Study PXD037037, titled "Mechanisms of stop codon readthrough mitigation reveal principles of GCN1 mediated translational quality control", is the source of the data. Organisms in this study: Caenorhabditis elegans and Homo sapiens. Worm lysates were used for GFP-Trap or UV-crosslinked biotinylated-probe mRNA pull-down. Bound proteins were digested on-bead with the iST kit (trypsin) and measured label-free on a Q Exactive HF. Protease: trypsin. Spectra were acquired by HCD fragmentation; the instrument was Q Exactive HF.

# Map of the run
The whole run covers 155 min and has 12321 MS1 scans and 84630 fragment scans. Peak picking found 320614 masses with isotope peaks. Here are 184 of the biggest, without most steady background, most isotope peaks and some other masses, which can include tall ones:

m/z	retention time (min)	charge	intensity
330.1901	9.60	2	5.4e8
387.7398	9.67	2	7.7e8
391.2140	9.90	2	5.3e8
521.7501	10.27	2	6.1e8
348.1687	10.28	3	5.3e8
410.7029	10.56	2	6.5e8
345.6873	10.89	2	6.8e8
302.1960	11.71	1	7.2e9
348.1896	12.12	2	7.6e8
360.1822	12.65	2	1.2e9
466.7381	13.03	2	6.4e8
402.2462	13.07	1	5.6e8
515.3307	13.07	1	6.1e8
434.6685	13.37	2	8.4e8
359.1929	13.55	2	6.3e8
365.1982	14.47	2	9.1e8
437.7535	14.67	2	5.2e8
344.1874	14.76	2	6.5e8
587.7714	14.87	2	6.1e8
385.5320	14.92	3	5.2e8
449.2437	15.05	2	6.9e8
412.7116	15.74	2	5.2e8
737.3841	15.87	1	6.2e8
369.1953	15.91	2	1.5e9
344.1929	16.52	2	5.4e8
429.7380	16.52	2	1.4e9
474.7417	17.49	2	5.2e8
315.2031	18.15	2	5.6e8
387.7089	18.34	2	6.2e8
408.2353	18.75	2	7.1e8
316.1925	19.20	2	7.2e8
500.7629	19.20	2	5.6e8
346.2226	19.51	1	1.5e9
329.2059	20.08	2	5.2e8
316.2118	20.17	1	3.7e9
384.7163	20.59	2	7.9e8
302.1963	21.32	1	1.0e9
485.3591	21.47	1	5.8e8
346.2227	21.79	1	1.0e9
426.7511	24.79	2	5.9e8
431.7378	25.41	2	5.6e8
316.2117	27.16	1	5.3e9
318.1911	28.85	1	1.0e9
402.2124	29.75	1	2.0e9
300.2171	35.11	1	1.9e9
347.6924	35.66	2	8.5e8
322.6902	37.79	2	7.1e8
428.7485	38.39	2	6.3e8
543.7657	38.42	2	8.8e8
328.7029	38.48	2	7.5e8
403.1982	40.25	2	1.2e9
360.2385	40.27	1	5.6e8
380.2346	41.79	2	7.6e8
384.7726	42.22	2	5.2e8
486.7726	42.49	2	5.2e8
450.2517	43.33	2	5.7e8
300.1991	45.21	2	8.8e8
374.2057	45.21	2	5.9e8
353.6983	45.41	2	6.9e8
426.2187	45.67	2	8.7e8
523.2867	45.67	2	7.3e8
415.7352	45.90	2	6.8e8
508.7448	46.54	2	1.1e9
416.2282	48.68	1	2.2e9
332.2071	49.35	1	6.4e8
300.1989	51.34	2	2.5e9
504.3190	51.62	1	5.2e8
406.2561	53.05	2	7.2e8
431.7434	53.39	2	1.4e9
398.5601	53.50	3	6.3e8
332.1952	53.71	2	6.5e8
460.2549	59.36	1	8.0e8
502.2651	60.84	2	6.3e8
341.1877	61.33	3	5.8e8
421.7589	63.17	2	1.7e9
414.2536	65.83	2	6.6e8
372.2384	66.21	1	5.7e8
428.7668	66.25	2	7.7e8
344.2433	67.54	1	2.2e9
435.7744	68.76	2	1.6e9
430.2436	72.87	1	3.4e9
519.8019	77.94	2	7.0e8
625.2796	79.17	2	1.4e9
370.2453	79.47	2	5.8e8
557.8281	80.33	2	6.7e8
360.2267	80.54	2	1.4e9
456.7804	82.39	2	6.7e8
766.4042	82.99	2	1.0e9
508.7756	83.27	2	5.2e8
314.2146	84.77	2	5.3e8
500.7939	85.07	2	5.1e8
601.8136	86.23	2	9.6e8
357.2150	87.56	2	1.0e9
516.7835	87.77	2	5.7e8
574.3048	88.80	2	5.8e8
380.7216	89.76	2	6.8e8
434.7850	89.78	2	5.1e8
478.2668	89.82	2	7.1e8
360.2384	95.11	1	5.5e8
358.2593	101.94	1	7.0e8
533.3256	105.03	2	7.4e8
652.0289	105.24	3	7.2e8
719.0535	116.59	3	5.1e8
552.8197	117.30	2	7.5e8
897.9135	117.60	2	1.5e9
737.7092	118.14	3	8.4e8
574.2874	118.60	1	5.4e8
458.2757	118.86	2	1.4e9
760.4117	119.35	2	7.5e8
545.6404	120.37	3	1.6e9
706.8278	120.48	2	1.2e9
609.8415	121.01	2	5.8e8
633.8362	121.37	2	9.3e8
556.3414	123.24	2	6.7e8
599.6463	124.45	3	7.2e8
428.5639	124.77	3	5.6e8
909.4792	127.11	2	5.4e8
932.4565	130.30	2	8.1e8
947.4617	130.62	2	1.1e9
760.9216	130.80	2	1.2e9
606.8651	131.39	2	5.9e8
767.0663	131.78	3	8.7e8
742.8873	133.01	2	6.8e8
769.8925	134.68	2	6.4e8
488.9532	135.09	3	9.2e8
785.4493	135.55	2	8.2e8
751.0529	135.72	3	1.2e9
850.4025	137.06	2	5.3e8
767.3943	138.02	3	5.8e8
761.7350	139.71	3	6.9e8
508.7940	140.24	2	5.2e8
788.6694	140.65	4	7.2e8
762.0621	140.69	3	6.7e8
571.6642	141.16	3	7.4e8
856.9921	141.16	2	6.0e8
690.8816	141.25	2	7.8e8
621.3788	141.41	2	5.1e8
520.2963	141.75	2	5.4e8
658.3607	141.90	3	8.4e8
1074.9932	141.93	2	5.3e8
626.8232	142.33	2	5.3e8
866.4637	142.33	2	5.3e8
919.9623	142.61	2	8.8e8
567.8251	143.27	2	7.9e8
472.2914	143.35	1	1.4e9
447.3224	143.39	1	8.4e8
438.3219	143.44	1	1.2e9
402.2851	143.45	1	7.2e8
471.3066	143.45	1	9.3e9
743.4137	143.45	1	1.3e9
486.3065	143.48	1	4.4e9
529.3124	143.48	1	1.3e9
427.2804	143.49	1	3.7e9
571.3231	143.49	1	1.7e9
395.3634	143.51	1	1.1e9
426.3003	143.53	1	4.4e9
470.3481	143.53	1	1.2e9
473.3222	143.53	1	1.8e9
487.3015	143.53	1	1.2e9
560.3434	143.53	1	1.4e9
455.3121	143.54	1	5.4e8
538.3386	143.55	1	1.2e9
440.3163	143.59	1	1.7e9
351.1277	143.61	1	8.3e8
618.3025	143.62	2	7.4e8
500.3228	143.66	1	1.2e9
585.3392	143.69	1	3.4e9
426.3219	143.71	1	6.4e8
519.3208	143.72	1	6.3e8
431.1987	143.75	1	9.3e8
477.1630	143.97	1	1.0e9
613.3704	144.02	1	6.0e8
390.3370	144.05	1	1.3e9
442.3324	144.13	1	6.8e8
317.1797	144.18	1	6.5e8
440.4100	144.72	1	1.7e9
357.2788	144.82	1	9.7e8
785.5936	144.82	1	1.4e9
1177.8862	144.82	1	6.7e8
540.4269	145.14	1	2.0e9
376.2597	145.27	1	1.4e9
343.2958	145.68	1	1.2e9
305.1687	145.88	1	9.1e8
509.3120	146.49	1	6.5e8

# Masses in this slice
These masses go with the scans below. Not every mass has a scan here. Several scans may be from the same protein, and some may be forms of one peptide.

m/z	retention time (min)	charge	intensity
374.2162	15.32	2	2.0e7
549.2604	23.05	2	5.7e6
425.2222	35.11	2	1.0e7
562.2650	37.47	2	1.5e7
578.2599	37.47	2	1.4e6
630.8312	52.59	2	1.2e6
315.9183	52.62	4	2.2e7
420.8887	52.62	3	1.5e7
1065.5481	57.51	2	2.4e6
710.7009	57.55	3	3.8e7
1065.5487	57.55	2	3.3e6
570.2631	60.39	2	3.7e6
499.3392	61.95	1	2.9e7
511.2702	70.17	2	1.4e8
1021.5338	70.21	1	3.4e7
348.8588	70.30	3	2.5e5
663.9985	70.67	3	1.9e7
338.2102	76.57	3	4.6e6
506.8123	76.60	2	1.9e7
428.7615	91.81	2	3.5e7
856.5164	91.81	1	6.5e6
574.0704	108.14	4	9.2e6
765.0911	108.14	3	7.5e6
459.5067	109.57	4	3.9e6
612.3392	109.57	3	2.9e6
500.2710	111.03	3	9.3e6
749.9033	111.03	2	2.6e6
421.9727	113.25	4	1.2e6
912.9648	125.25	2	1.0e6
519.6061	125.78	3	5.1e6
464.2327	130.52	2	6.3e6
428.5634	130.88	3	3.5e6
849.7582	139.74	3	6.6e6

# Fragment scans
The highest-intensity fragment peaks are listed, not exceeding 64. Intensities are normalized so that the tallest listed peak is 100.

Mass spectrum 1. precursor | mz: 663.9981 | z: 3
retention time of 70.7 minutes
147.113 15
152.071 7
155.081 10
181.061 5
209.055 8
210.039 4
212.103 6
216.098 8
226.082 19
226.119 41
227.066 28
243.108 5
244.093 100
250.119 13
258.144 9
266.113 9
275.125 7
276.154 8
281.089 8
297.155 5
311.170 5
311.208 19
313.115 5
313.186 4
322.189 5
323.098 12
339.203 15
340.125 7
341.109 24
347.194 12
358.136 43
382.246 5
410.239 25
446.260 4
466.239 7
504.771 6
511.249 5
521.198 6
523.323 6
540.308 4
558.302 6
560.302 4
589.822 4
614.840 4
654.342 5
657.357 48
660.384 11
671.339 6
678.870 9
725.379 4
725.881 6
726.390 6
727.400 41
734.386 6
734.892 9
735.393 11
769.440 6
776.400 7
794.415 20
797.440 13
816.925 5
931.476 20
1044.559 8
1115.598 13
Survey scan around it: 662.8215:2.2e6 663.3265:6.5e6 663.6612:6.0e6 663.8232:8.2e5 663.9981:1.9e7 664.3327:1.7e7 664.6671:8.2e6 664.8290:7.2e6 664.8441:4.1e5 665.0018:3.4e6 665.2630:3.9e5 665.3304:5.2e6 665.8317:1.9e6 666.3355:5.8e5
Leading candidate: DQNYP(ox)GAIAIHHPNVAEK
Est. probability: 0.90
Annotation: 147.113: y1; 212.103: internal-PN; 216.098: a2; 226.082: b2-H2O; 227.066: b2-NH3; 243.108: internal-QN; 244.093: b2; 258.144: y2-H2O; 275.125: internal-HH; 276.154: y2; 311.170: internal-PNV; 313.186: internal-GAIA; 322.189: internal-AIH; 340.125: b3-H2O; 341.109: b3-NH3; 347.194: y3; 358.136: b3; 446.260: y4; 466.239: y8++; 511.249: internal-PNVAE; 521.198: b4; 558.302: y10++; 560.302: y5; 614.840: y11++; 657.357: y6; 678.870: y13++; 726.390: y14-H2O++; 735.393: y14++; 776.400: y7-H2O; 794.415: y7; 816.925: y15++; 931.476: y8; 1044.559: y9; 1115.598: y10

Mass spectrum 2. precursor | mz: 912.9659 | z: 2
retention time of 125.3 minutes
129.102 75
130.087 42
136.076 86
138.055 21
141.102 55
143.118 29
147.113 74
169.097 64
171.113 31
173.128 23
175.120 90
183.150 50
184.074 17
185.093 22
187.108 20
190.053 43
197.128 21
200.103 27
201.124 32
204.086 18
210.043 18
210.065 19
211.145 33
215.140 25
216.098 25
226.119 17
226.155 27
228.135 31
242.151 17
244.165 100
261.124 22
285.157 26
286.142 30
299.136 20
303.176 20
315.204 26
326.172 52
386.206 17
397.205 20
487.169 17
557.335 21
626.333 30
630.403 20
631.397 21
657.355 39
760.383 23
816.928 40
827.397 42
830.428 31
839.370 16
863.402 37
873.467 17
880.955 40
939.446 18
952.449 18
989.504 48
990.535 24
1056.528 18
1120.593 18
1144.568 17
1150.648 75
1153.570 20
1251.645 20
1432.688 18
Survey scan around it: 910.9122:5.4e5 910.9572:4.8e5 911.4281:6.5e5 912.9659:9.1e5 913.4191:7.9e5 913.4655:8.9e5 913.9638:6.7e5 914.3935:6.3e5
Leading candidate: (ac)-M(ox)IGDVHQILQSTEAPK
Est. probability: 0.99
Annotation: 129.102: y1-H2O; 130.087: y1-NH3; 147.113: y1; 190.053: b1; 226.155: y2-H2O; 244.165: y2; 315.204: y3; 626.333: y11++; 760.383: y7; 839.370: b7; 873.467: y8; 880.955: parent-CH4SO++; 952.449: b8

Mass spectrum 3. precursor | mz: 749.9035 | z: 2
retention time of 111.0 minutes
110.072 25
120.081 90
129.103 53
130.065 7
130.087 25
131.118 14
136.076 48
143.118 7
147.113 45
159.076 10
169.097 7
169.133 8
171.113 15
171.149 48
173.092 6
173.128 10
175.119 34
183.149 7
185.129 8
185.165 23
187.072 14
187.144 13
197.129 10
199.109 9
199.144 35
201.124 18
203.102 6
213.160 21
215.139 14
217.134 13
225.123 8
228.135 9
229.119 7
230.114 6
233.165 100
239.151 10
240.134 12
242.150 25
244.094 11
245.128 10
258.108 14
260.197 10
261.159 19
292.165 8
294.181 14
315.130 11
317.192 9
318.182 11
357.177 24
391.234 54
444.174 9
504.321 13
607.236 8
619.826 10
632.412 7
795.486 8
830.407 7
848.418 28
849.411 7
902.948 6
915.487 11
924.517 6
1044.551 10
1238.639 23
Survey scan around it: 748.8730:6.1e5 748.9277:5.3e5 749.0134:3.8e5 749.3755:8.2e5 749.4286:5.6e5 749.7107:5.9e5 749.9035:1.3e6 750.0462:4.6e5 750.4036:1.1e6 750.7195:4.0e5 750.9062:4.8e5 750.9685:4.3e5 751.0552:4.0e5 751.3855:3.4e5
Leading candidate: FIGEQEYKLPFK
Est. probability: 0.99
Annotation: 120.081: imm F; 129.103: y1-H2O; 130.087: y1-NH3; 136.076: imm Y; 143.118: internal-IG-CO; 147.113: y1; 159.076: internal-GE-CO; 171.113: internal-IG; 187.072: internal-GE; 217.134: internal-PF-CO; 230.114: internal-EQ-CO; 233.165: a2; 245.128: internal-PF; 258.108: internal-EQ; 261.159: b2; 292.165: internal-YK; 294.181: y2; 315.130: internal-GEQ; 318.182: b3; 391.234: y3; 444.174: internal-GEQE; 504.321: y4; 619.826: y10++; 632.412: y5; 795.486: y6; 924.517: y7; 1238.639: y10

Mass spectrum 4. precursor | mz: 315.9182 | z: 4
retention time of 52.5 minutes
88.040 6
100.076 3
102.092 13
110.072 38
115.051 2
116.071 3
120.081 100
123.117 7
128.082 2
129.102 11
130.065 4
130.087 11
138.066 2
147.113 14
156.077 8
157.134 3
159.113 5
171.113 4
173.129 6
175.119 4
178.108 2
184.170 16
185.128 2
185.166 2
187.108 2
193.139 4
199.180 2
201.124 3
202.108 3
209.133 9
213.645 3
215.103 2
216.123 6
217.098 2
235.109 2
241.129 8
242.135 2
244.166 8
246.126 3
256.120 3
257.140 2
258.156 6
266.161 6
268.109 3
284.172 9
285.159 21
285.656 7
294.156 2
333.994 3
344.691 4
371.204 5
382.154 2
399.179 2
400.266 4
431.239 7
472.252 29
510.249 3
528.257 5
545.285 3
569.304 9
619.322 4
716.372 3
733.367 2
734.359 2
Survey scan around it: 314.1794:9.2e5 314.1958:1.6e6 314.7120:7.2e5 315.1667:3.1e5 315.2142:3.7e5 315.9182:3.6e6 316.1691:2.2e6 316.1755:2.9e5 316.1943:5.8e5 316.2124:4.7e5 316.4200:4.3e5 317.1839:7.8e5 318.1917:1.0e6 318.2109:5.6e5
Leading candidate: PTRVDFNFHK
Est. probability: 0.99
Annotation: 88.040: imm D; 110.072: imm H; 120.081: imm F; 129.102: y1-H2O; 130.087: y1-NH3; 147.113: y1; 171.113: a2; 178.108: b3++; 187.108: internal-VD-CO; 215.103: internal-VD; 216.123: y3++; 258.156: internal-TR; 266.161: y2-H2O; 284.172: y2; 285.159: b5++; 371.204: internal-RVD; 399.179: internal-NFH; 431.239: y3; 472.252: internal-TRVD; 528.257: y4-NH3; 545.285: y4; 569.304: b5; 716.372: b6

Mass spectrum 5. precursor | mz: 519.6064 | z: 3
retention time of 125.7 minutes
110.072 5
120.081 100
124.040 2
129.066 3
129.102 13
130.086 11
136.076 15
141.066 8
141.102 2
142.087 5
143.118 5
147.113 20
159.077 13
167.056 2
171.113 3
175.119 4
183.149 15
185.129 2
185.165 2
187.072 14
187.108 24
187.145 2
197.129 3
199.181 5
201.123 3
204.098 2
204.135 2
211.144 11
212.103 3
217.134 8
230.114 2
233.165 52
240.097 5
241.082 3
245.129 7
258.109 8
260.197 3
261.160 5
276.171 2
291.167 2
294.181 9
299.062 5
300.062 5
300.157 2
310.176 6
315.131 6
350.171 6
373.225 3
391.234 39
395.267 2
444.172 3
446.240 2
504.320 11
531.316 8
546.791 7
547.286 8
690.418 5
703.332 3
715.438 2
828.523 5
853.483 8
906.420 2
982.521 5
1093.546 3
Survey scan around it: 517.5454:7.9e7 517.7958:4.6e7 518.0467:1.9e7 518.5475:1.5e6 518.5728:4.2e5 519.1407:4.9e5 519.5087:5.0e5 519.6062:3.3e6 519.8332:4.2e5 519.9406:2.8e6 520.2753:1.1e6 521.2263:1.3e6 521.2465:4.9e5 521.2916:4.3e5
Relative to scan 3, the neutral mass is about 58.00 Da heavier. The peaks in common include scan 3's b2, y1, y2, y3 and y4. Moved by the same mass: scan 3's y5 to 690.418, y6 to 853.483, y7 to 982.521.
Leading candidate: FIGEQEYK(cm)LPFK
Est. probability: 0.75
Annotation: 120.081: imm F; 129.102: y1-H2O; 130.086: y1-NH3; 136.076: imm Y; 143.118: internal-IG-CO; 147.113: y1; 159.077: internal-GE-CO; 171.113: internal-IG; 183.149: internal-LP-CO; 187.072: internal-GE; 211.144: internal-LP; 217.134: internal-PF-CO; 230.114: internal-EQ-CO; 233.165: a2; 240.097: internal-EQ-H2O; 245.129: internal-PF; 258.109: internal-EQ; 261.160: b2; 276.171: y2-H2O; 294.181: y2; 300.157: internal-IGE; 315.131: internal-GEQ; 350.171: internal-YK(cm); 373.225: y3-H2O; 391.234: y3; 444.172: internal-GEQE; 504.320: y4; 546.791: y8-H2O++; 547.286: y8-NH3++; 690.418: y5; 853.483: y6; 982.521: y7

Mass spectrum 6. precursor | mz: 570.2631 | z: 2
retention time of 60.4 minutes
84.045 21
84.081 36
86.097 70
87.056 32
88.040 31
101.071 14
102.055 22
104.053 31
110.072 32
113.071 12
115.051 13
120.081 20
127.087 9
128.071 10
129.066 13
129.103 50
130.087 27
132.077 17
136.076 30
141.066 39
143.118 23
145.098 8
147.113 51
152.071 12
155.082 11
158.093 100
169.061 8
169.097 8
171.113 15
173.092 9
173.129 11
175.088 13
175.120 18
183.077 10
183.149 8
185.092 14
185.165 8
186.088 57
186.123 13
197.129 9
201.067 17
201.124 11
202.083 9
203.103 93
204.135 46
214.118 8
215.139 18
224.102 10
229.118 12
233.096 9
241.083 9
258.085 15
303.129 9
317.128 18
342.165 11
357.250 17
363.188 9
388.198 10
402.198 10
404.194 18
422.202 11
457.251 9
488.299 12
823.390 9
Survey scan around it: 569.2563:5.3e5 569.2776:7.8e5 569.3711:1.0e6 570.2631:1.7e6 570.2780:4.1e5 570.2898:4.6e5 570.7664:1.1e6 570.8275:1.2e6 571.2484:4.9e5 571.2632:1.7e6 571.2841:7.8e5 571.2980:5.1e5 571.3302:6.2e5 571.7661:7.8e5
Leading candidate: NAMTSNVW(diox)GK
Est. probability: 0.90
Annotation: 84.081: imm K-NH3; 87.056: a1; 104.053: imm M; 129.103: y1-H2O; 130.087: y1-NH3; 147.113: y1; 158.093: a2; 169.061: b2-NH3; 186.088: b2; 186.123: y2-H2O; 204.135: y2; 303.129: internal-TSN; 317.128: b3; 402.198: internal-TSNV; 404.194: y3-H2O; 422.202: y3; 823.390: y7

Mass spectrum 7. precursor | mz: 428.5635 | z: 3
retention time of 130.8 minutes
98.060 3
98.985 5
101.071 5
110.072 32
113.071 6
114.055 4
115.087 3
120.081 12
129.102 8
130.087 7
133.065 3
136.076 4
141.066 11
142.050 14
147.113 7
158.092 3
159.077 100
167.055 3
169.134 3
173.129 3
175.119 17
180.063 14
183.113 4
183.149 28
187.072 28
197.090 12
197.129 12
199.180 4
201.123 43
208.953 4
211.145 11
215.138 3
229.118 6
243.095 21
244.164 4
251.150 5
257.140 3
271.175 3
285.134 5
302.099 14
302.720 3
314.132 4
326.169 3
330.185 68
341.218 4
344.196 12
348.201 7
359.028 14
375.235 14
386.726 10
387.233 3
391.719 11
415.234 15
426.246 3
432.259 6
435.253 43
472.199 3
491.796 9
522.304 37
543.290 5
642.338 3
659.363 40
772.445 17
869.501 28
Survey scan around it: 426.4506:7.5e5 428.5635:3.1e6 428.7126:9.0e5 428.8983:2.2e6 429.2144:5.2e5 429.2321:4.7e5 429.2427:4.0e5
Leading candidate: DADLPLHFSIR
Est. probability: 0.99
Annotation: 110.072: imm H; 120.081: imm F; 158.092: y1-NH3; 159.077: a2; 173.129: internal-SI-CO; 175.119: y1; 183.113: internal-SI-H2O; 183.149: internal-LP-CO; 187.072: b2; 201.123: internal-SI; 211.145: internal-LP; 229.118: internal-DL; 251.150: internal-LH; 257.140: internal-HF-CO; 271.175: y2-NH3; 285.134: internal-HF; 302.099: b3; 326.169: internal-DLP; 330.185: y5++; 348.201: internal-PLH; 375.235: y3; 386.726: y6++; 426.246: y7-H2O++; 435.253: y7++; 491.796: y8++; 522.304: y4; 642.338: y5-NH3; 659.363: y5; 772.445: y6; 869.501: y7

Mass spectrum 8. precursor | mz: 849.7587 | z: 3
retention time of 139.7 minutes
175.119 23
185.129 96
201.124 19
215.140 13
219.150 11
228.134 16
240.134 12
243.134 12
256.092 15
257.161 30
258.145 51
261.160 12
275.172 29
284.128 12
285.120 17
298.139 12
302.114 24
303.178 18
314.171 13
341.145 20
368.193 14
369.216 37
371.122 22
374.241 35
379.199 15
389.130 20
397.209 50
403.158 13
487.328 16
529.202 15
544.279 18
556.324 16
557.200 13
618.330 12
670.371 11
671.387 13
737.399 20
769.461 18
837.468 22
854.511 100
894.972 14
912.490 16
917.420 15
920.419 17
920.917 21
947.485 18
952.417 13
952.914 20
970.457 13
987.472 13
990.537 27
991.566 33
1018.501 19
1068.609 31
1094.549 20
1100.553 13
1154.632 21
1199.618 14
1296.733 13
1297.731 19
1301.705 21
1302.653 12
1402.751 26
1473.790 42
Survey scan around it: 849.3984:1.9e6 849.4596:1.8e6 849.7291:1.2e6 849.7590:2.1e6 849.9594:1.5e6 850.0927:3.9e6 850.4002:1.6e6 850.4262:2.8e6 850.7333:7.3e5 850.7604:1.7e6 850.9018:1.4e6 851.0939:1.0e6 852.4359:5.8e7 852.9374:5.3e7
Leading candidate: AIEGSDWDTVATFYHPNGVIVQK
Est. probability: 0.99
Annotation: 185.129: b2; 257.161: y2-H2O; 258.145: y2-NH3; 275.172: y2; 314.171: b3; 368.193: internal-PNGV; 374.241: y3; 389.130: internal-EGSD; 487.328: y4; 737.399: y13++; 854.511: y8; 894.972: y16++; 991.566: y9; 1154.632: y10; 1301.705: y11; 1402.751: y12; 1473.790: y13

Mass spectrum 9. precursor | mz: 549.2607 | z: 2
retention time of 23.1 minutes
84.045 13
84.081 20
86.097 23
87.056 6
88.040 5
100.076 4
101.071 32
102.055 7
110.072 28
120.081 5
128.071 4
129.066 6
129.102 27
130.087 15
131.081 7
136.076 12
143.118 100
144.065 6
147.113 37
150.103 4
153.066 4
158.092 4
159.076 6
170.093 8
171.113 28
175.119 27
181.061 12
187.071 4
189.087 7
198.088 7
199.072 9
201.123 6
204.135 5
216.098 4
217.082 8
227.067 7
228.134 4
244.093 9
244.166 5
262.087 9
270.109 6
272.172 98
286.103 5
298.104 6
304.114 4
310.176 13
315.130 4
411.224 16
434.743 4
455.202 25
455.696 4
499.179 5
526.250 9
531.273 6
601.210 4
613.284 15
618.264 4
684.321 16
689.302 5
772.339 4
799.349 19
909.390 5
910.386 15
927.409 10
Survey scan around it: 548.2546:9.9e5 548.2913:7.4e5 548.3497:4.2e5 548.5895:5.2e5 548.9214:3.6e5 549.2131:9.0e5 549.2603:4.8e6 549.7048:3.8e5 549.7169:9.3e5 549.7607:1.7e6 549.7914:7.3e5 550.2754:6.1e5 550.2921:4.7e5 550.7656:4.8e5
Leading candidate: AVQDASDTYK
Est. probability: 0.99
Annotation: 84.045: imm Q-NH3; 84.081: imm K-NH3; 88.040: imm D; 101.071: imm Q; 129.102: y1-H2O; 130.087: y1-NH3; 131.081: internal-AS-CO; 136.076: imm Y; 143.118: a2; 147.113: y1; 159.076: internal-AS; 171.113: b2; 187.071: internal-DA; 189.087: internal-DT-CO; 199.072: internal-DT-H2O; 216.098: internal-QD-CO; 217.082: internal-DT; 228.134: internal-VQ; 244.093: internal-QD; 286.103: internal-SDT-H2O; 304.114: internal-SDT; 310.176: y2; 315.130: internal-QDA; 411.224: y3; 455.202: y8-H2O++; 455.696: y8-NH3++; 526.250: y4; 613.284: y5; 684.321: y6; 799.349: y7; 909.390: y8-H2O; 910.386: y8-NH3; 927.409: y8

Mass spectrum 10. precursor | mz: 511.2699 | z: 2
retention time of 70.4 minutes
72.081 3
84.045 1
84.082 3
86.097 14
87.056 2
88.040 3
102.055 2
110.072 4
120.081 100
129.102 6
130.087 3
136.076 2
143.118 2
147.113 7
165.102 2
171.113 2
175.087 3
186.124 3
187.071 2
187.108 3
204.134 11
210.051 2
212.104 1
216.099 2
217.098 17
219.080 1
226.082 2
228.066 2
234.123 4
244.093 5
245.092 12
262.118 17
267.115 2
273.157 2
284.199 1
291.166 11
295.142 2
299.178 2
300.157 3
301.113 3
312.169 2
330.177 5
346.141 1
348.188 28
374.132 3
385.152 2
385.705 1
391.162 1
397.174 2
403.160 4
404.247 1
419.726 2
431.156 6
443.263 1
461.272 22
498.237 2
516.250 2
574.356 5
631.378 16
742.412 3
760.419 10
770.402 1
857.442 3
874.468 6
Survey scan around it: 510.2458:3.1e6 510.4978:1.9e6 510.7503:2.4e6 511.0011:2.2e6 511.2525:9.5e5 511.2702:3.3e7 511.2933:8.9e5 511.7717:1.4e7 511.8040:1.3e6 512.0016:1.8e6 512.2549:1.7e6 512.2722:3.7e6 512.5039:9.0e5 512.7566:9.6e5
Leading candidate: FNEGLLGSGK
Est. probability: 0.99
Annotation: 84.045: imm E-H2O; 84.082: imm K-NH3; 86.097: imm L/I; 87.056: imm N; 102.055: imm E; 120.081: imm F; 129.102: y1-H2O; 130.087: y1-NH3; 143.118: internal-GL-CO; 147.113: y1; 171.113: internal-GL; 186.124: y2-H2O; 187.071: internal-EG; 187.108: y2-NH3; 204.134: y2; 216.099: internal-NE-CO; 226.082: internal-NE-H2O; 234.123: a2; 244.093: internal-NE; 245.092: b2-NH3; 262.118: b2; 273.157: y3-H2O; 284.199: internal-GLL; 291.166: y3; 300.157: internal-EGL; 301.113: internal-NEG; 330.177: y4-H2O; 348.188: y4; 374.132: b3-NH3; 391.162: b3; 431.156: b4-NH3; 443.263: y5-H2O; 461.272: y5; 574.356: y6; 631.378: y7; 742.412: y8-H2O; 760.419: y8; 857.442: y9-NH3; 874.468: y9

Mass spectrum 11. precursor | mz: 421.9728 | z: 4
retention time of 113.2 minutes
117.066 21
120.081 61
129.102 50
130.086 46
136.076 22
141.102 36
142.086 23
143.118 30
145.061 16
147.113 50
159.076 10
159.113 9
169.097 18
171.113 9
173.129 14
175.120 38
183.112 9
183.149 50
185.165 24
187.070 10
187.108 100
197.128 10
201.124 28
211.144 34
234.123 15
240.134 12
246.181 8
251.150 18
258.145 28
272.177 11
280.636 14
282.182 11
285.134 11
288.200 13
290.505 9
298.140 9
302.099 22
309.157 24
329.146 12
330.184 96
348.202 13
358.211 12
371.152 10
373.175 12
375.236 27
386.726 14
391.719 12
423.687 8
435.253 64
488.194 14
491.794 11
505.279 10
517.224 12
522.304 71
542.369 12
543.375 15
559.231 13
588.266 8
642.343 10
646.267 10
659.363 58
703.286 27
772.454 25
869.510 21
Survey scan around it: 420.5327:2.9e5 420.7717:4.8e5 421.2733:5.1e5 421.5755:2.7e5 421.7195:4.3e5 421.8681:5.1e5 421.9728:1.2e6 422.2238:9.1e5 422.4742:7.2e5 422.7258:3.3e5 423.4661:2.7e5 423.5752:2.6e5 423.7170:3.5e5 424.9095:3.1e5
Against scan 7, the neutral mass is about 401.19 Da heavier. Recurring here: scan 7's y4, y5, y5++, y6, y6++, y7, y7++ and y8++. Shifted by that mass: scan 7's b2 to 588.266 (b6 here), b3 to 703.286 (b7 here).
Leading candidate: GSAK(cm)DADLPLHFSIR
Est. probability: 0.70
Annotation: 117.066: a2; 120.081: imm F; 145.061: b2; 159.076: internal-SA; 173.129: internal-SI-CO; 175.120: y1; 183.112: internal-SI-H2O; 183.149: internal-LP-CO; 187.070: internal-DA; 201.124: internal-SI; 211.144: internal-LP; 251.150: internal-LH; 258.145: internal-AK(cm); 285.134: internal-HF; 288.200: y2; 290.505: y7+++; 302.099: internal-DAD; 330.184: y5++; 348.202: internal-PLH; 358.211: y3-NH3; 373.175: internal-AK(cm)D; 375.236: y3; 386.726: y6++; 435.253: y7++; 491.794: y8++; 505.279: y4-NH3; 517.224: b5; 522.304: y4; 588.266: b6; 642.343: y11++; 659.363: y5; 703.286: b7; 772.454: y6; 869.510: y7

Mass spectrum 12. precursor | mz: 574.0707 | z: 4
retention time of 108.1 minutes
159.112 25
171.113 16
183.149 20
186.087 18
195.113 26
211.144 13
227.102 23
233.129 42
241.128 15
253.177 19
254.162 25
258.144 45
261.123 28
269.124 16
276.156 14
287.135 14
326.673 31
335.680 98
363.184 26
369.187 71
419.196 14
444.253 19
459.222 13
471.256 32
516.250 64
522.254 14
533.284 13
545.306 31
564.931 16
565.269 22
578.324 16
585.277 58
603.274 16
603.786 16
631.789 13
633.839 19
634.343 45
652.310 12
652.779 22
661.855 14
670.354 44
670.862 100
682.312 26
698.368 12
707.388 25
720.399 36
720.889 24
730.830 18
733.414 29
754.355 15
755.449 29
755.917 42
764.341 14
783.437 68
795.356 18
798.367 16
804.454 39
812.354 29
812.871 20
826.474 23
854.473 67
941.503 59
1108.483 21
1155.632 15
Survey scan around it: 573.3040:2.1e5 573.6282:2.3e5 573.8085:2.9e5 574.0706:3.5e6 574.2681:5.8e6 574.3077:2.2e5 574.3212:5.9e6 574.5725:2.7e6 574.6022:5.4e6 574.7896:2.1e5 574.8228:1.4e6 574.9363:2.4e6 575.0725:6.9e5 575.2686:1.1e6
Leading candidate: TRVSEPLAVGQTIHAVGTLSEK
Est. probability: 0.99
Annotation: 171.113: internal-AV; 183.149: internal-PL-CO; 186.087: internal-GQ; 211.144: internal-PL; 227.102: internal-EP; 241.128: b2-NH3; 258.144: y2-H2O; 269.124: internal-GQT-H2O; 276.156: y2; 287.135: internal-GQT; 326.673: b6-H2O++; 335.680: b6++; 363.184: y3; 444.253: b4; 471.256: y9++; 578.324: y11++; 633.839: y12-NH3++; 634.343: y6; 661.855: y13-H2O++; 670.354: b6; 670.862: y13++; 720.399: y14++; 733.414: y7; 755.917: y15++; 783.437: b7; 804.454: y8; 826.474: a8; 854.473: b8; 941.503: y9; 1155.632: y11

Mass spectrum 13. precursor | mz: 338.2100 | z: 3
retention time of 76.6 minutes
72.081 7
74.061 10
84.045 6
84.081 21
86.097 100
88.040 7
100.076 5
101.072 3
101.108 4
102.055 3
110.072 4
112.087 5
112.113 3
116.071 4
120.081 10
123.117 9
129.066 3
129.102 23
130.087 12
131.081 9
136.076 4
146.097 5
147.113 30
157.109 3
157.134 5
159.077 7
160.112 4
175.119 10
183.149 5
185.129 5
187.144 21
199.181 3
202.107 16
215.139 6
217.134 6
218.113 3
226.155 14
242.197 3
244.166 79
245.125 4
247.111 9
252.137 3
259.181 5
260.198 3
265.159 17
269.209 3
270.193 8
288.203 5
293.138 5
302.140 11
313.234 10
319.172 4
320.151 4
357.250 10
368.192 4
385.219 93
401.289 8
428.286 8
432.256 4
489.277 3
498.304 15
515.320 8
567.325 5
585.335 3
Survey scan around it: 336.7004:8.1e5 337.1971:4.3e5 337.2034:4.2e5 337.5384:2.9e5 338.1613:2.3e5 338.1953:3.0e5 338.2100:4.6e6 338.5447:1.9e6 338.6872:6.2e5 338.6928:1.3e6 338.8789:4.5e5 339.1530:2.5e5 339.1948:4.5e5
Leading candidate: RLDISALPK
Est. probability: 0.99
Annotation: 74.061: y1++; 84.081: imm K-NH3; 86.097: imm L/I; 88.040: imm D; 101.108: imm K; 112.087: imm R-NH3; 129.102: y1-H2O; 130.087: y1-NH3; 131.081: internal-SA-CO; 147.113: y1; 157.134: internal-AL-CO; 159.077: internal-SA; 185.129: internal-AL; 226.155: y2-H2O; 242.197: a2; 244.166: y2; 270.193: b2; 357.250: y3; 368.192: b3-NH3; 385.219: b3; 428.286: y4; 498.304: b4; 515.320: y5; 567.325: b5-H2O; 585.335: b5

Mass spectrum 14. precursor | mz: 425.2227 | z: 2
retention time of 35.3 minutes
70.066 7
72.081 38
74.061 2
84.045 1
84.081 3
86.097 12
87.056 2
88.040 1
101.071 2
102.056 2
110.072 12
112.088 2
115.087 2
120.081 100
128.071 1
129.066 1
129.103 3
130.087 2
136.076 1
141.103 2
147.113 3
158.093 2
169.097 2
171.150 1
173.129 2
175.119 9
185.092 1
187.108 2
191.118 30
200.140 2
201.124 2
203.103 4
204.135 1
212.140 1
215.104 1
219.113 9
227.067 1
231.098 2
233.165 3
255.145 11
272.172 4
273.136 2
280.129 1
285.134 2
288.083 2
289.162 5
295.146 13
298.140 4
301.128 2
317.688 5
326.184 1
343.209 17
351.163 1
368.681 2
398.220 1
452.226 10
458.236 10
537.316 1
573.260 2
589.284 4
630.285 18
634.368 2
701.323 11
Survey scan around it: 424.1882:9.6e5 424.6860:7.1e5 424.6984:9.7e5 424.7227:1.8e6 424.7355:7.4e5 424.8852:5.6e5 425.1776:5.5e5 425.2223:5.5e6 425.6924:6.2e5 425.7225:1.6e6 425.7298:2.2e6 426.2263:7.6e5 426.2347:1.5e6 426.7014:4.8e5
Leading candidate: LFHYGGR
Est. probability: 0.95
Annotation: 86.097: imm L/I; 110.072: imm H; 112.088: imm R-NH3; 120.081: imm F; 136.076: imm Y; 158.093: y1-NH3; 175.119: y1; 233.165: a2; 273.136: internal-HY-CO; 285.134: internal-FH; 289.162: y3; 295.146: y5++; 301.128: internal-HY; 368.681: y6++; 398.220: b3; 452.226: y4; 589.284: y5

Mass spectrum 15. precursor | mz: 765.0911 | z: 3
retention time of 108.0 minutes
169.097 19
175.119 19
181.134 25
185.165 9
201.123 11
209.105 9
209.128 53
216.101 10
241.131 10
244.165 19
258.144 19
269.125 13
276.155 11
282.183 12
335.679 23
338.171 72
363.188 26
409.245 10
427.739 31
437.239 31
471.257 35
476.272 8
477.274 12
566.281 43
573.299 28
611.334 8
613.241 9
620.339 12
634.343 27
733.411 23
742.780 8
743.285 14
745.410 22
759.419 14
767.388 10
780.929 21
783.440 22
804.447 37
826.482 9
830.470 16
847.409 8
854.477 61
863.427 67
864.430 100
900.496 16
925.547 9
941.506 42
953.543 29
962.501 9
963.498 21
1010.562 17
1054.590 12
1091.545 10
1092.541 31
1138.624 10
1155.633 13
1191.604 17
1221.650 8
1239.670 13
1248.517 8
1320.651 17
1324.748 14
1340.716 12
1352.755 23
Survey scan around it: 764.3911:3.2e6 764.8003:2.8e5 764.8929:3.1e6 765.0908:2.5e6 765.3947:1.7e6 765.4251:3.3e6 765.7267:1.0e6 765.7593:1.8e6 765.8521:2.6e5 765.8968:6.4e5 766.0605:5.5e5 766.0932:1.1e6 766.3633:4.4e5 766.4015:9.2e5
Same neutral mass as scan 12, in a different charge state and at about the same time. Recurring here: that scan's y2, y3, y6, y7, y8, y9, y9++ and y11.
Leading candidate: TRVSEPLAVGQTIHAVGTLSEK
Est. probability: 0.99
Annotation: 201.123: internal-LS; 209.105: internal-HA; 241.131: b2-NH3; 258.144: y2-H2O; 276.155: y2; 282.183: internal-PLA; 335.679: b6++; 363.188: y3; 427.739: b8++; 471.257: y9++; 476.272: y4; 477.274: b9++; 573.299: b5; 611.334: b12-H2O++; 620.339: b12++; 634.343: y6; 733.411: y7; 745.410: b14++; 759.419: parent-NH3+++; 780.929: b15++; 783.440: b7; 804.447: y8; 826.482: a8; 830.470: b16++; 854.477: b8; 900.496: b18-H2O++; 925.547: a9; 941.506: y9; 953.543: b9; 1010.562: b10; 1054.590: y10; 1138.624: b11; 1155.633: y11; 1221.650: b12-H2O; 1239.670: b12; 1340.716: y13; 1352.755: b13

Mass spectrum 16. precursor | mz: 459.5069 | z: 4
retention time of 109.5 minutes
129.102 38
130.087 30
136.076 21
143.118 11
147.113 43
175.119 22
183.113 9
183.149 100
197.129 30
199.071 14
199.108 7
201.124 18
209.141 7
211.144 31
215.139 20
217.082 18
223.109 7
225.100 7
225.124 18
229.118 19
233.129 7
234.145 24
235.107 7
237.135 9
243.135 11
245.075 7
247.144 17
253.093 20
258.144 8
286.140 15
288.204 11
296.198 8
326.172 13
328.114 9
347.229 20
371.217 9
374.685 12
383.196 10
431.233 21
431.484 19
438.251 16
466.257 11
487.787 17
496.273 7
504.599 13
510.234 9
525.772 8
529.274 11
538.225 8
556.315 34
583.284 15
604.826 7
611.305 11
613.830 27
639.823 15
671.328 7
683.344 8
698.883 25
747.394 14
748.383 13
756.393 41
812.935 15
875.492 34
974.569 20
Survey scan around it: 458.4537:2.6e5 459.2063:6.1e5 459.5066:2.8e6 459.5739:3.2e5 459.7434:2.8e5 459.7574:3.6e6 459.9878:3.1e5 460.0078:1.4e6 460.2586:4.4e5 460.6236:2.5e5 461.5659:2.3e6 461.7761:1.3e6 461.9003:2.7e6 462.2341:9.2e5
Leading candidate: LPLDGIDHVSIRGDLSK
Est. probability: 0.99
Annotation: 129.102: y1-H2O; 130.087: y1-NH3; 147.113: y1; 183.113: internal-SI-H2O; 183.149: a2; 201.124: internal-SI; 209.141: internal-HV-CO; 211.144: b2; 225.100: internal-DH-CO; 229.118: internal-LD; 234.145: y2; 237.135: internal-HV; 253.093: internal-DH; 286.140: internal-LDG; 326.172: internal-PLD; 347.229: y3; 371.217: y10+++; 383.196: internal-PLDG; 431.233: b8++; 438.251: y8++; 466.257: y13+++; 487.787: y9++; 496.273: b5; 504.599: y14+++; 556.315: y10++; 604.826: y11-H2O++; 611.305: internal-PLDGID; 613.830: y11++; 698.883: y13++; 747.394: y14-H2O++; 756.393: y14++; 812.935: y15++; 875.492: y8; 974.569: y9

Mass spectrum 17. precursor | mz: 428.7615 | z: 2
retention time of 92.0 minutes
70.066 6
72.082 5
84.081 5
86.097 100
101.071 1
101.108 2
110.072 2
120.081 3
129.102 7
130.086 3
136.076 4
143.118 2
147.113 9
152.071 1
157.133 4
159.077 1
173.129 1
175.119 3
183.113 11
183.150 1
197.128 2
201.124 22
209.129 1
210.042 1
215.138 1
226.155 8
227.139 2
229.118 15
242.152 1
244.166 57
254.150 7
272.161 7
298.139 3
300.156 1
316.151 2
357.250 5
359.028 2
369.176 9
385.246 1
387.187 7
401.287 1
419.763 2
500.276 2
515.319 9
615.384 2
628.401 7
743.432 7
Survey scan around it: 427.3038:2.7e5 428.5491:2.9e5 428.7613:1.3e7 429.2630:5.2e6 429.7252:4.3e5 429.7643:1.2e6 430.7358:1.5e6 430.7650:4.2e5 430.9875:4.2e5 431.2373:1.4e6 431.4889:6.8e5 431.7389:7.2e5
Against scan 13, the neutral mass is about 156.10 Da lighter. Shared peaks include scan 13's y1, y2, y3 and y5. Shifted by that mass: scan 13's b3 to 229.118 (b2 here).
Leading candidate: LDISALPK
Est. probability: 0.99
Annotation: 70.066: imm P; 84.081: imm K-NH3; 86.097: imm L/I; 101.108: imm K; 129.102: y1-H2O; 130.086: y1-NH3; 147.113: y1; 159.077: internal-SA; 201.124: a2; 226.155: y2-H2O; 227.139: y2-NH3; 229.118: b2; 244.166: y2; 254.150: internal-ISA-H2O; 272.161: internal-ISA; 298.139: internal-DIS-H2O; 316.151: internal-DIS; 357.250: y3; 385.246: internal-ISAL; 387.187: internal-DISA; 500.276: b5; 515.319: y5; 628.401: y6; 743.432: y7

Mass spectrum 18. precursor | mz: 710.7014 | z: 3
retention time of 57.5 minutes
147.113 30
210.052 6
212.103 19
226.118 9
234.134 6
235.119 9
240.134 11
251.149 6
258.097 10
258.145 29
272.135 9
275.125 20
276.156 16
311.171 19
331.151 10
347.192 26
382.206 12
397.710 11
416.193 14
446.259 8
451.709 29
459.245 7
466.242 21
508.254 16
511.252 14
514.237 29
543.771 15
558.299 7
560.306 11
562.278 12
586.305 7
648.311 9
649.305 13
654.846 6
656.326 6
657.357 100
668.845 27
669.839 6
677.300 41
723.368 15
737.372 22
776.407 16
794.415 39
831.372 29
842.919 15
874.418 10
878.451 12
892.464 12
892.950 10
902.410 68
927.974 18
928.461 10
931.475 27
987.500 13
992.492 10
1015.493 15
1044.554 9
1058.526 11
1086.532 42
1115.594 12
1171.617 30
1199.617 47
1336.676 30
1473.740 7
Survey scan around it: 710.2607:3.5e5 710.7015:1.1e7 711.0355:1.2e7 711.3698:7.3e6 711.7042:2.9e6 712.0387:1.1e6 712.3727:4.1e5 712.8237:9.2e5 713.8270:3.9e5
Relative to scan 1, the neutral mass is about 140.11 Da heavier. Shared peaks include scan 1's y5, y6, y7, y8, y8++, y9, y10 and y10++.
Leading candidate: RDQNYPGAIAIHHPNVAEK
Est. probability: 0.99
Annotation: 147.113: y1; 212.103: internal-PN; 226.118: internal-PGA; 235.119: internal-HP; 251.149: internal-IH; 258.145: y2-H2O; 272.135: b2; 275.125: internal-HH; 276.156: y2; 311.171: internal-PNV; 347.192: y3; 382.206: internal-PNVA; 397.710: y7++; 416.193: b7++; 446.259: y4; 451.709: b8++; 459.245: internal-AIHH; 466.242: y8++; 508.254: b9++; 511.252: internal-PNVAE; 514.237: b4; 543.771: b10++; 558.299: y10++; 560.306: y5; 649.305: a5; 657.357: y6; 668.845: b12++; 677.300: b5; 737.372: b13++; 776.407: y7-H2O; 794.415: y7; 831.372: b7; 842.919: b15++; 874.418: a8; 892.464: b16++; 902.410: b8; 927.974: b17++; 931.475: y8; 987.500: y18++; 992.492: b18++; 1015.493: b9; 1044.554: y9; 1086.532: b10; 1115.594: y10; 1171.617: a11; 1199.617: b11; 1336.676: b12; 1473.740: b13

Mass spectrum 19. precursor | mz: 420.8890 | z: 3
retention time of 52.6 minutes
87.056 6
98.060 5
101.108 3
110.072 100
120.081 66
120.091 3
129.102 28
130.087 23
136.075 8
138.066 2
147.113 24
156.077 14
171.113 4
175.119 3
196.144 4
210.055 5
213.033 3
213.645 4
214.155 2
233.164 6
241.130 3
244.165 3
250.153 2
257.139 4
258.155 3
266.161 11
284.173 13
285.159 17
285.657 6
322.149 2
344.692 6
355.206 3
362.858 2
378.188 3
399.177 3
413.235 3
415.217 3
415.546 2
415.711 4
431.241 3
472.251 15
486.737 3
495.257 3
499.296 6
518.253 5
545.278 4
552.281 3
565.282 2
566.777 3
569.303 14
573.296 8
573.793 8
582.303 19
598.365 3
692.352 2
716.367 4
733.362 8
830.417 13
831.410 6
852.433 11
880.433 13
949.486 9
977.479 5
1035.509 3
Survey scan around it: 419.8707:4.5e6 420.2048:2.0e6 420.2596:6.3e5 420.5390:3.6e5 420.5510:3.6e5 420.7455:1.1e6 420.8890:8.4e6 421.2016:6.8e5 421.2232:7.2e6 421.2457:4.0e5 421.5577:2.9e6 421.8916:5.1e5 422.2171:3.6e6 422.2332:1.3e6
Same neutral mass as scan 4, at another charge and at about the same time. Shared peaks include that scan's b5, b5++, b6, y1, y2, y3 and y4.
Leading candidate: PTRVDFNFHK
Est. probability: 0.99
Annotation: 87.056: imm N; 101.108: imm K; 110.072: imm H; 120.081: imm F; 129.102: y1-H2O; 130.087: y1-NH3; 147.113: y1; 171.113: a2; 258.155: internal-TR; 266.161: y2-H2O; 284.173: y2; 285.159: b5++; 355.206: b3; 399.177: internal-NFH; 415.217: parent-NH3+++; 415.711: b7++; 431.241: y3; 472.251: internal-TRVD; 545.278: y4; 552.281: b5-NH3; 569.303: b5; 573.296: y9-H2O++; 573.793: y9-NH3++; 582.303: y9++; 692.352: y5; 716.367: b6; 830.417: b7; 949.486: a8; 977.479: b8

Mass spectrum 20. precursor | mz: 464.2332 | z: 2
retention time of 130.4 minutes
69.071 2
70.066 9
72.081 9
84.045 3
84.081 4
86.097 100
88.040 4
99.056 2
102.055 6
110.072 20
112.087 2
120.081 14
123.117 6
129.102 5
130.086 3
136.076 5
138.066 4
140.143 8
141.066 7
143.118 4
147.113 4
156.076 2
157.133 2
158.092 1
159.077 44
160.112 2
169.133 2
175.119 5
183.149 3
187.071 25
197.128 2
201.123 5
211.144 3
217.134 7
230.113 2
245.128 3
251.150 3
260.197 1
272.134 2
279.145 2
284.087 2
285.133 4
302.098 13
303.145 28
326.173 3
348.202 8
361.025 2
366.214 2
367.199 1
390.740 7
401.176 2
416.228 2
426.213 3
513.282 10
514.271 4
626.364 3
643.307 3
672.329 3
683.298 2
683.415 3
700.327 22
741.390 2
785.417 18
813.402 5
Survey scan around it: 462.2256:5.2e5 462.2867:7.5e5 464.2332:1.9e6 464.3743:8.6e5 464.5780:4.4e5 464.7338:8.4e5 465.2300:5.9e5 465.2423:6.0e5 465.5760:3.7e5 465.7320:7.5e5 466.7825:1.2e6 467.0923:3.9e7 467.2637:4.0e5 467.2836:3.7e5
Relative to scan 7, this peptide measures about 356.22 Da lighter. Recurring here: scan 7's b2 and b3. Shifted by that mass: that scan's y5 to 303.145 (y2 here), y6 to 416.228 (y3 here), y7 to 513.282 (y4 here).
Leading candidate: DADLPLHF
Est. probability: 0.98
Annotation: 70.066: imm P; 86.097: imm L/I; 88.040: a1; 110.072: imm H; 120.081: imm F; 159.077: a2; 183.149: internal-LP-CO; 187.071: b2; 211.144: internal-LP; 251.150: internal-LH; 284.087: b3-H2O; 285.133: y2-H2O; 302.098: b3; 303.145: y2; 326.173: internal-DLP; 348.202: internal-PLH; 416.228: y3; 513.282: y4; 626.364: y5; 741.390: y6

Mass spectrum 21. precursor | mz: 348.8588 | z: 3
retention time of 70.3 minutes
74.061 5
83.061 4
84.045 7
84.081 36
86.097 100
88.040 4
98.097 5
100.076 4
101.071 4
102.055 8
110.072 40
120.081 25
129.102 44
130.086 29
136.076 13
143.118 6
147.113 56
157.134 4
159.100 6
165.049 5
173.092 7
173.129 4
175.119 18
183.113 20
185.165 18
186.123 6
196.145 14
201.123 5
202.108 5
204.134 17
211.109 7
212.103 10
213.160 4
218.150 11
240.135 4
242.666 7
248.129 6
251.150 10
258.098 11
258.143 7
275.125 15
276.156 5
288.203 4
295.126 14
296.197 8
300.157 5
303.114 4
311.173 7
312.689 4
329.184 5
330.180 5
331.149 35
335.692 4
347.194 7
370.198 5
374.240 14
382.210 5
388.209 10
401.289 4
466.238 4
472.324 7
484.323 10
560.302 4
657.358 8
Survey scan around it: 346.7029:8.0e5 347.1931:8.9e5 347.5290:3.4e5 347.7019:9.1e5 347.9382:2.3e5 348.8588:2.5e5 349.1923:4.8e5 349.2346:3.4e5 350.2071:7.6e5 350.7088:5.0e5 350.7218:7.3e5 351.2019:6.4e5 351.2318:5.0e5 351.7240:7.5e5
Compared with scan 18, the neutral mass is about 1085.53 Da lighter. Recurring here: that scan's y1, y2, y3, y5, y6 and y8++. Shifted by that mass, divided by the ion's charge: that scan's b12 to 251.150 (b2 here), b13 to 388.209 (b3 here), b15++ to 300.157 (b5++ here).
Leading candidate: IHHPNVAEK
Est. probability: 0.99
Annotation: 74.061: y1++; 84.045: imm E-H2O; 84.081: imm K-NH3; 86.097: imm L/I; 102.055: imm E; 110.072: imm H; 129.102: y1-H2O; 130.086: y1-NH3; 147.113: y1; 251.150: b2; 258.143: y2-H2O; 276.156: y2; 300.157: b5++; 311.173: internal-PNV; 329.184: y6++; 347.194: y3; 370.198: b3-H2O; 382.210: internal-PNVA; 388.209: b3; 466.238: y8++; 560.302: y5; 657.358: y6

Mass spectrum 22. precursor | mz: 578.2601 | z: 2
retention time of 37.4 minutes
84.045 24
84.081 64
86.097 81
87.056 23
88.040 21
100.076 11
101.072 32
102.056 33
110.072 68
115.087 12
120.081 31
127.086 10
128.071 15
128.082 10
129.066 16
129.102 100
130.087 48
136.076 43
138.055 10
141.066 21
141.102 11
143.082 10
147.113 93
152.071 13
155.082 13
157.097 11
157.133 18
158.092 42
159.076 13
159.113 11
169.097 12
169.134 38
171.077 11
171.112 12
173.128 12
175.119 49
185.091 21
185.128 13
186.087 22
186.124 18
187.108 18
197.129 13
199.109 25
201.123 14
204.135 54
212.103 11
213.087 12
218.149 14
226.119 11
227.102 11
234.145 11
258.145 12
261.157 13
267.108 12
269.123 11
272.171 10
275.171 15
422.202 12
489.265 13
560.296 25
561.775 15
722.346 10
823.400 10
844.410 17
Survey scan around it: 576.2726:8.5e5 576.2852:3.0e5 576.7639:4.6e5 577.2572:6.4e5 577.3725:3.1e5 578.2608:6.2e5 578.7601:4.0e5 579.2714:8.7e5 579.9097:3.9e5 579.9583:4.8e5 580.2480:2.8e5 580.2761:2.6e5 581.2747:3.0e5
Against scan 6, this peptide measures about 15.99 Da heavier. Shared peaks include scan 6's b2, y1, y2, y3 and y7.
Leading candidate: NAM(ox)TSNVW(diox)GK
Est. probability: 0.90
Annotation: 84.081: imm K-NH3; 87.056: a1; 129.102: y1-H2O; 130.087: y1-NH3; 147.113: y1; 158.092: a2; 186.087: b2; 186.124: y2-H2O; 187.108: y2-NH3; 204.135: y2; 269.123: b3-CH4SO; 422.202: y3; 722.346: y6; 823.400: y7

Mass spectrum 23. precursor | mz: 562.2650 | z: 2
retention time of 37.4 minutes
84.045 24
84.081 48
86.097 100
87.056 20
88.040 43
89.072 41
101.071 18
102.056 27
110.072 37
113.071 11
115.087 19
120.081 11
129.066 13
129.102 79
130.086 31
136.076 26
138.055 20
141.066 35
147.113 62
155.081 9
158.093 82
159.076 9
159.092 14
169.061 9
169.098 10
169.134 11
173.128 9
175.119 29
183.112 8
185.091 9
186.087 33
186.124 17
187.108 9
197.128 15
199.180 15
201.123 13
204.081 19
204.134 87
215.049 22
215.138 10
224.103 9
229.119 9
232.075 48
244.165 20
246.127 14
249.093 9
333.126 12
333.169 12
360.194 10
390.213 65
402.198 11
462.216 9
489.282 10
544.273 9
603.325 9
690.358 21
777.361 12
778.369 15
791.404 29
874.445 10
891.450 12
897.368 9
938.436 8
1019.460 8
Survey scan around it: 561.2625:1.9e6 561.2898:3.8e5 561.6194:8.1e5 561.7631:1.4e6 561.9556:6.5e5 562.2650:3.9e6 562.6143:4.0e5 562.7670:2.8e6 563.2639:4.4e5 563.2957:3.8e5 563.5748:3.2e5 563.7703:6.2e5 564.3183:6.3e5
Relative to scan 22, this peptide measures about 31.99 Da lighter. The peaks in common include scan 22's b2, y1 and y2. Shifted by that mass: scan 22's y3 to 390.213, y6 to 690.358, y7 to 791.404.
Leading candidate: NAM(ox)TSNVWGK
Est. probability: 0.99
Annotation: 84.081: imm K-NH3; 87.056: a1; 129.102: y1-H2O; 130.086: y1-NH3; 147.113: y1; 158.093: a2; 159.092: imm W; 169.061: b2-NH3; 186.087: b2; 186.124: y2-H2O; 187.108: y2-NH3; 204.134: y2; 333.126: b3; 390.213: y3; 402.198: internal-TSNV; 489.282: y4; 603.325: y5; 690.358: y6; 791.404: y7; 874.445: y8-CH4SO; 938.436: y8

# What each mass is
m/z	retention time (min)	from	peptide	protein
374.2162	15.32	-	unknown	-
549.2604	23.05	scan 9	AVQDASDTYK	Transmembrane protein 222 (Q9N5M3)
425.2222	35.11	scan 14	LFHYGGR	lec-5
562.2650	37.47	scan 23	NAM(ox)TSNVWGK	lec-5
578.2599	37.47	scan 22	NAM(ox)TSNVW(diox)GK	lec-5
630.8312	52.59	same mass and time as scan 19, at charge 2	PTRVDFNFHK	lec-5
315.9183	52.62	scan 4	PTRVDFNFHK	lec-5
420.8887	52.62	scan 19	PTRVDFNFHK	lec-5
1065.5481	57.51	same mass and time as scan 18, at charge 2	RDQNYPGAIAIHHPNVAEK	Protease 1 (P15636) of Achromobacter lyticus, a contaminant
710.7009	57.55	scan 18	RDQNYPGAIAIHHPNVAEK	Protease 1 (P15636) of Achromobacter lyticus, a contaminant
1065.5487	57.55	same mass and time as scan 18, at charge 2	RDQNYPGAIAIHHPNVAEK	Protease 1 (P15636) of Achromobacter lyticus, a contaminant
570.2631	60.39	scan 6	NAMTSNVW(diox)GK	lec-5
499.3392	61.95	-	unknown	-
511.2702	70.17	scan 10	FNEGLLGSGK	lec-5
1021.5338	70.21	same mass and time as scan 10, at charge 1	FNEGLLGSGK	lec-5
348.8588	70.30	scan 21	IHHPNVAEK	Protease 1 (P15636) of Achromobacter lyticus, a contaminant
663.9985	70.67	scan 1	DQNYP(ox)GAIAIHHPNVAEK	Protease 1 (P15636) of Achromobacter lyticus, a contaminant
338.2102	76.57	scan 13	RLDISALPK	lec-5
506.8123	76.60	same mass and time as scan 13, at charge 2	RLDISALPK	lec-5
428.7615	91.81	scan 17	LDISALPK	lec-5
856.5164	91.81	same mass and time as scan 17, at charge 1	LDISALPK	lec-5
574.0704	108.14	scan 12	TRVSEPLAVGQTIHAVGTLSEK	lec-5
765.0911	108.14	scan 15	TRVSEPLAVGQTIHAVGTLSEK	lec-5
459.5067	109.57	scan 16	LPLDGIDHVSIRGDLSK	lec-5
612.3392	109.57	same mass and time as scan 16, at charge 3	LPLDGIDHVSIRGDLSK	lec-5
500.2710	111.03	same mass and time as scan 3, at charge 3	FIGEQEYKLPFK	lec-5
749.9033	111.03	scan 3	FIGEQEYKLPFK	lec-5
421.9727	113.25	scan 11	GSAK(cm)DADLPLHFSIR (uncertain)	lec-5, if the peptide is right
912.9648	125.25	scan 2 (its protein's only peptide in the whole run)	(ac)-M(ox)IGDVHQILQSTEAPK	ekl-4 (rests on one peptide)
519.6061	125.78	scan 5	FIGEQEYK(cm)LPFK (uncertain)	lec-5, if the peptide is right
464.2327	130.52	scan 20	DADLPLHF	lec-5
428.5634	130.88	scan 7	DADLPLHFSIR	lec-5
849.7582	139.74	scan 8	AIEGSDWDTVATFYHPNGVIVQK	DUF4440 domain-containing protein (Q9U315)

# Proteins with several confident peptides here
- Scans 1, 18 and 21: 3 peptides of Protease 1 (P15636, Achromobacter lyticus), a common contaminant. These scans cover residues 342-360 of its 653 residues.
- Scans 3, 4, 6, 7, 10, 12, 13, 14, 15, 16, 17, 19, 20, 22 and 23: 11 peptides of Galectin (lec-5, G5EFI4). These scans cover residues 32-75, 80-100, 155-171, 174-180, 197-205 and 236-245 of its 314 residues. Scans 5 and 11 may belong here too.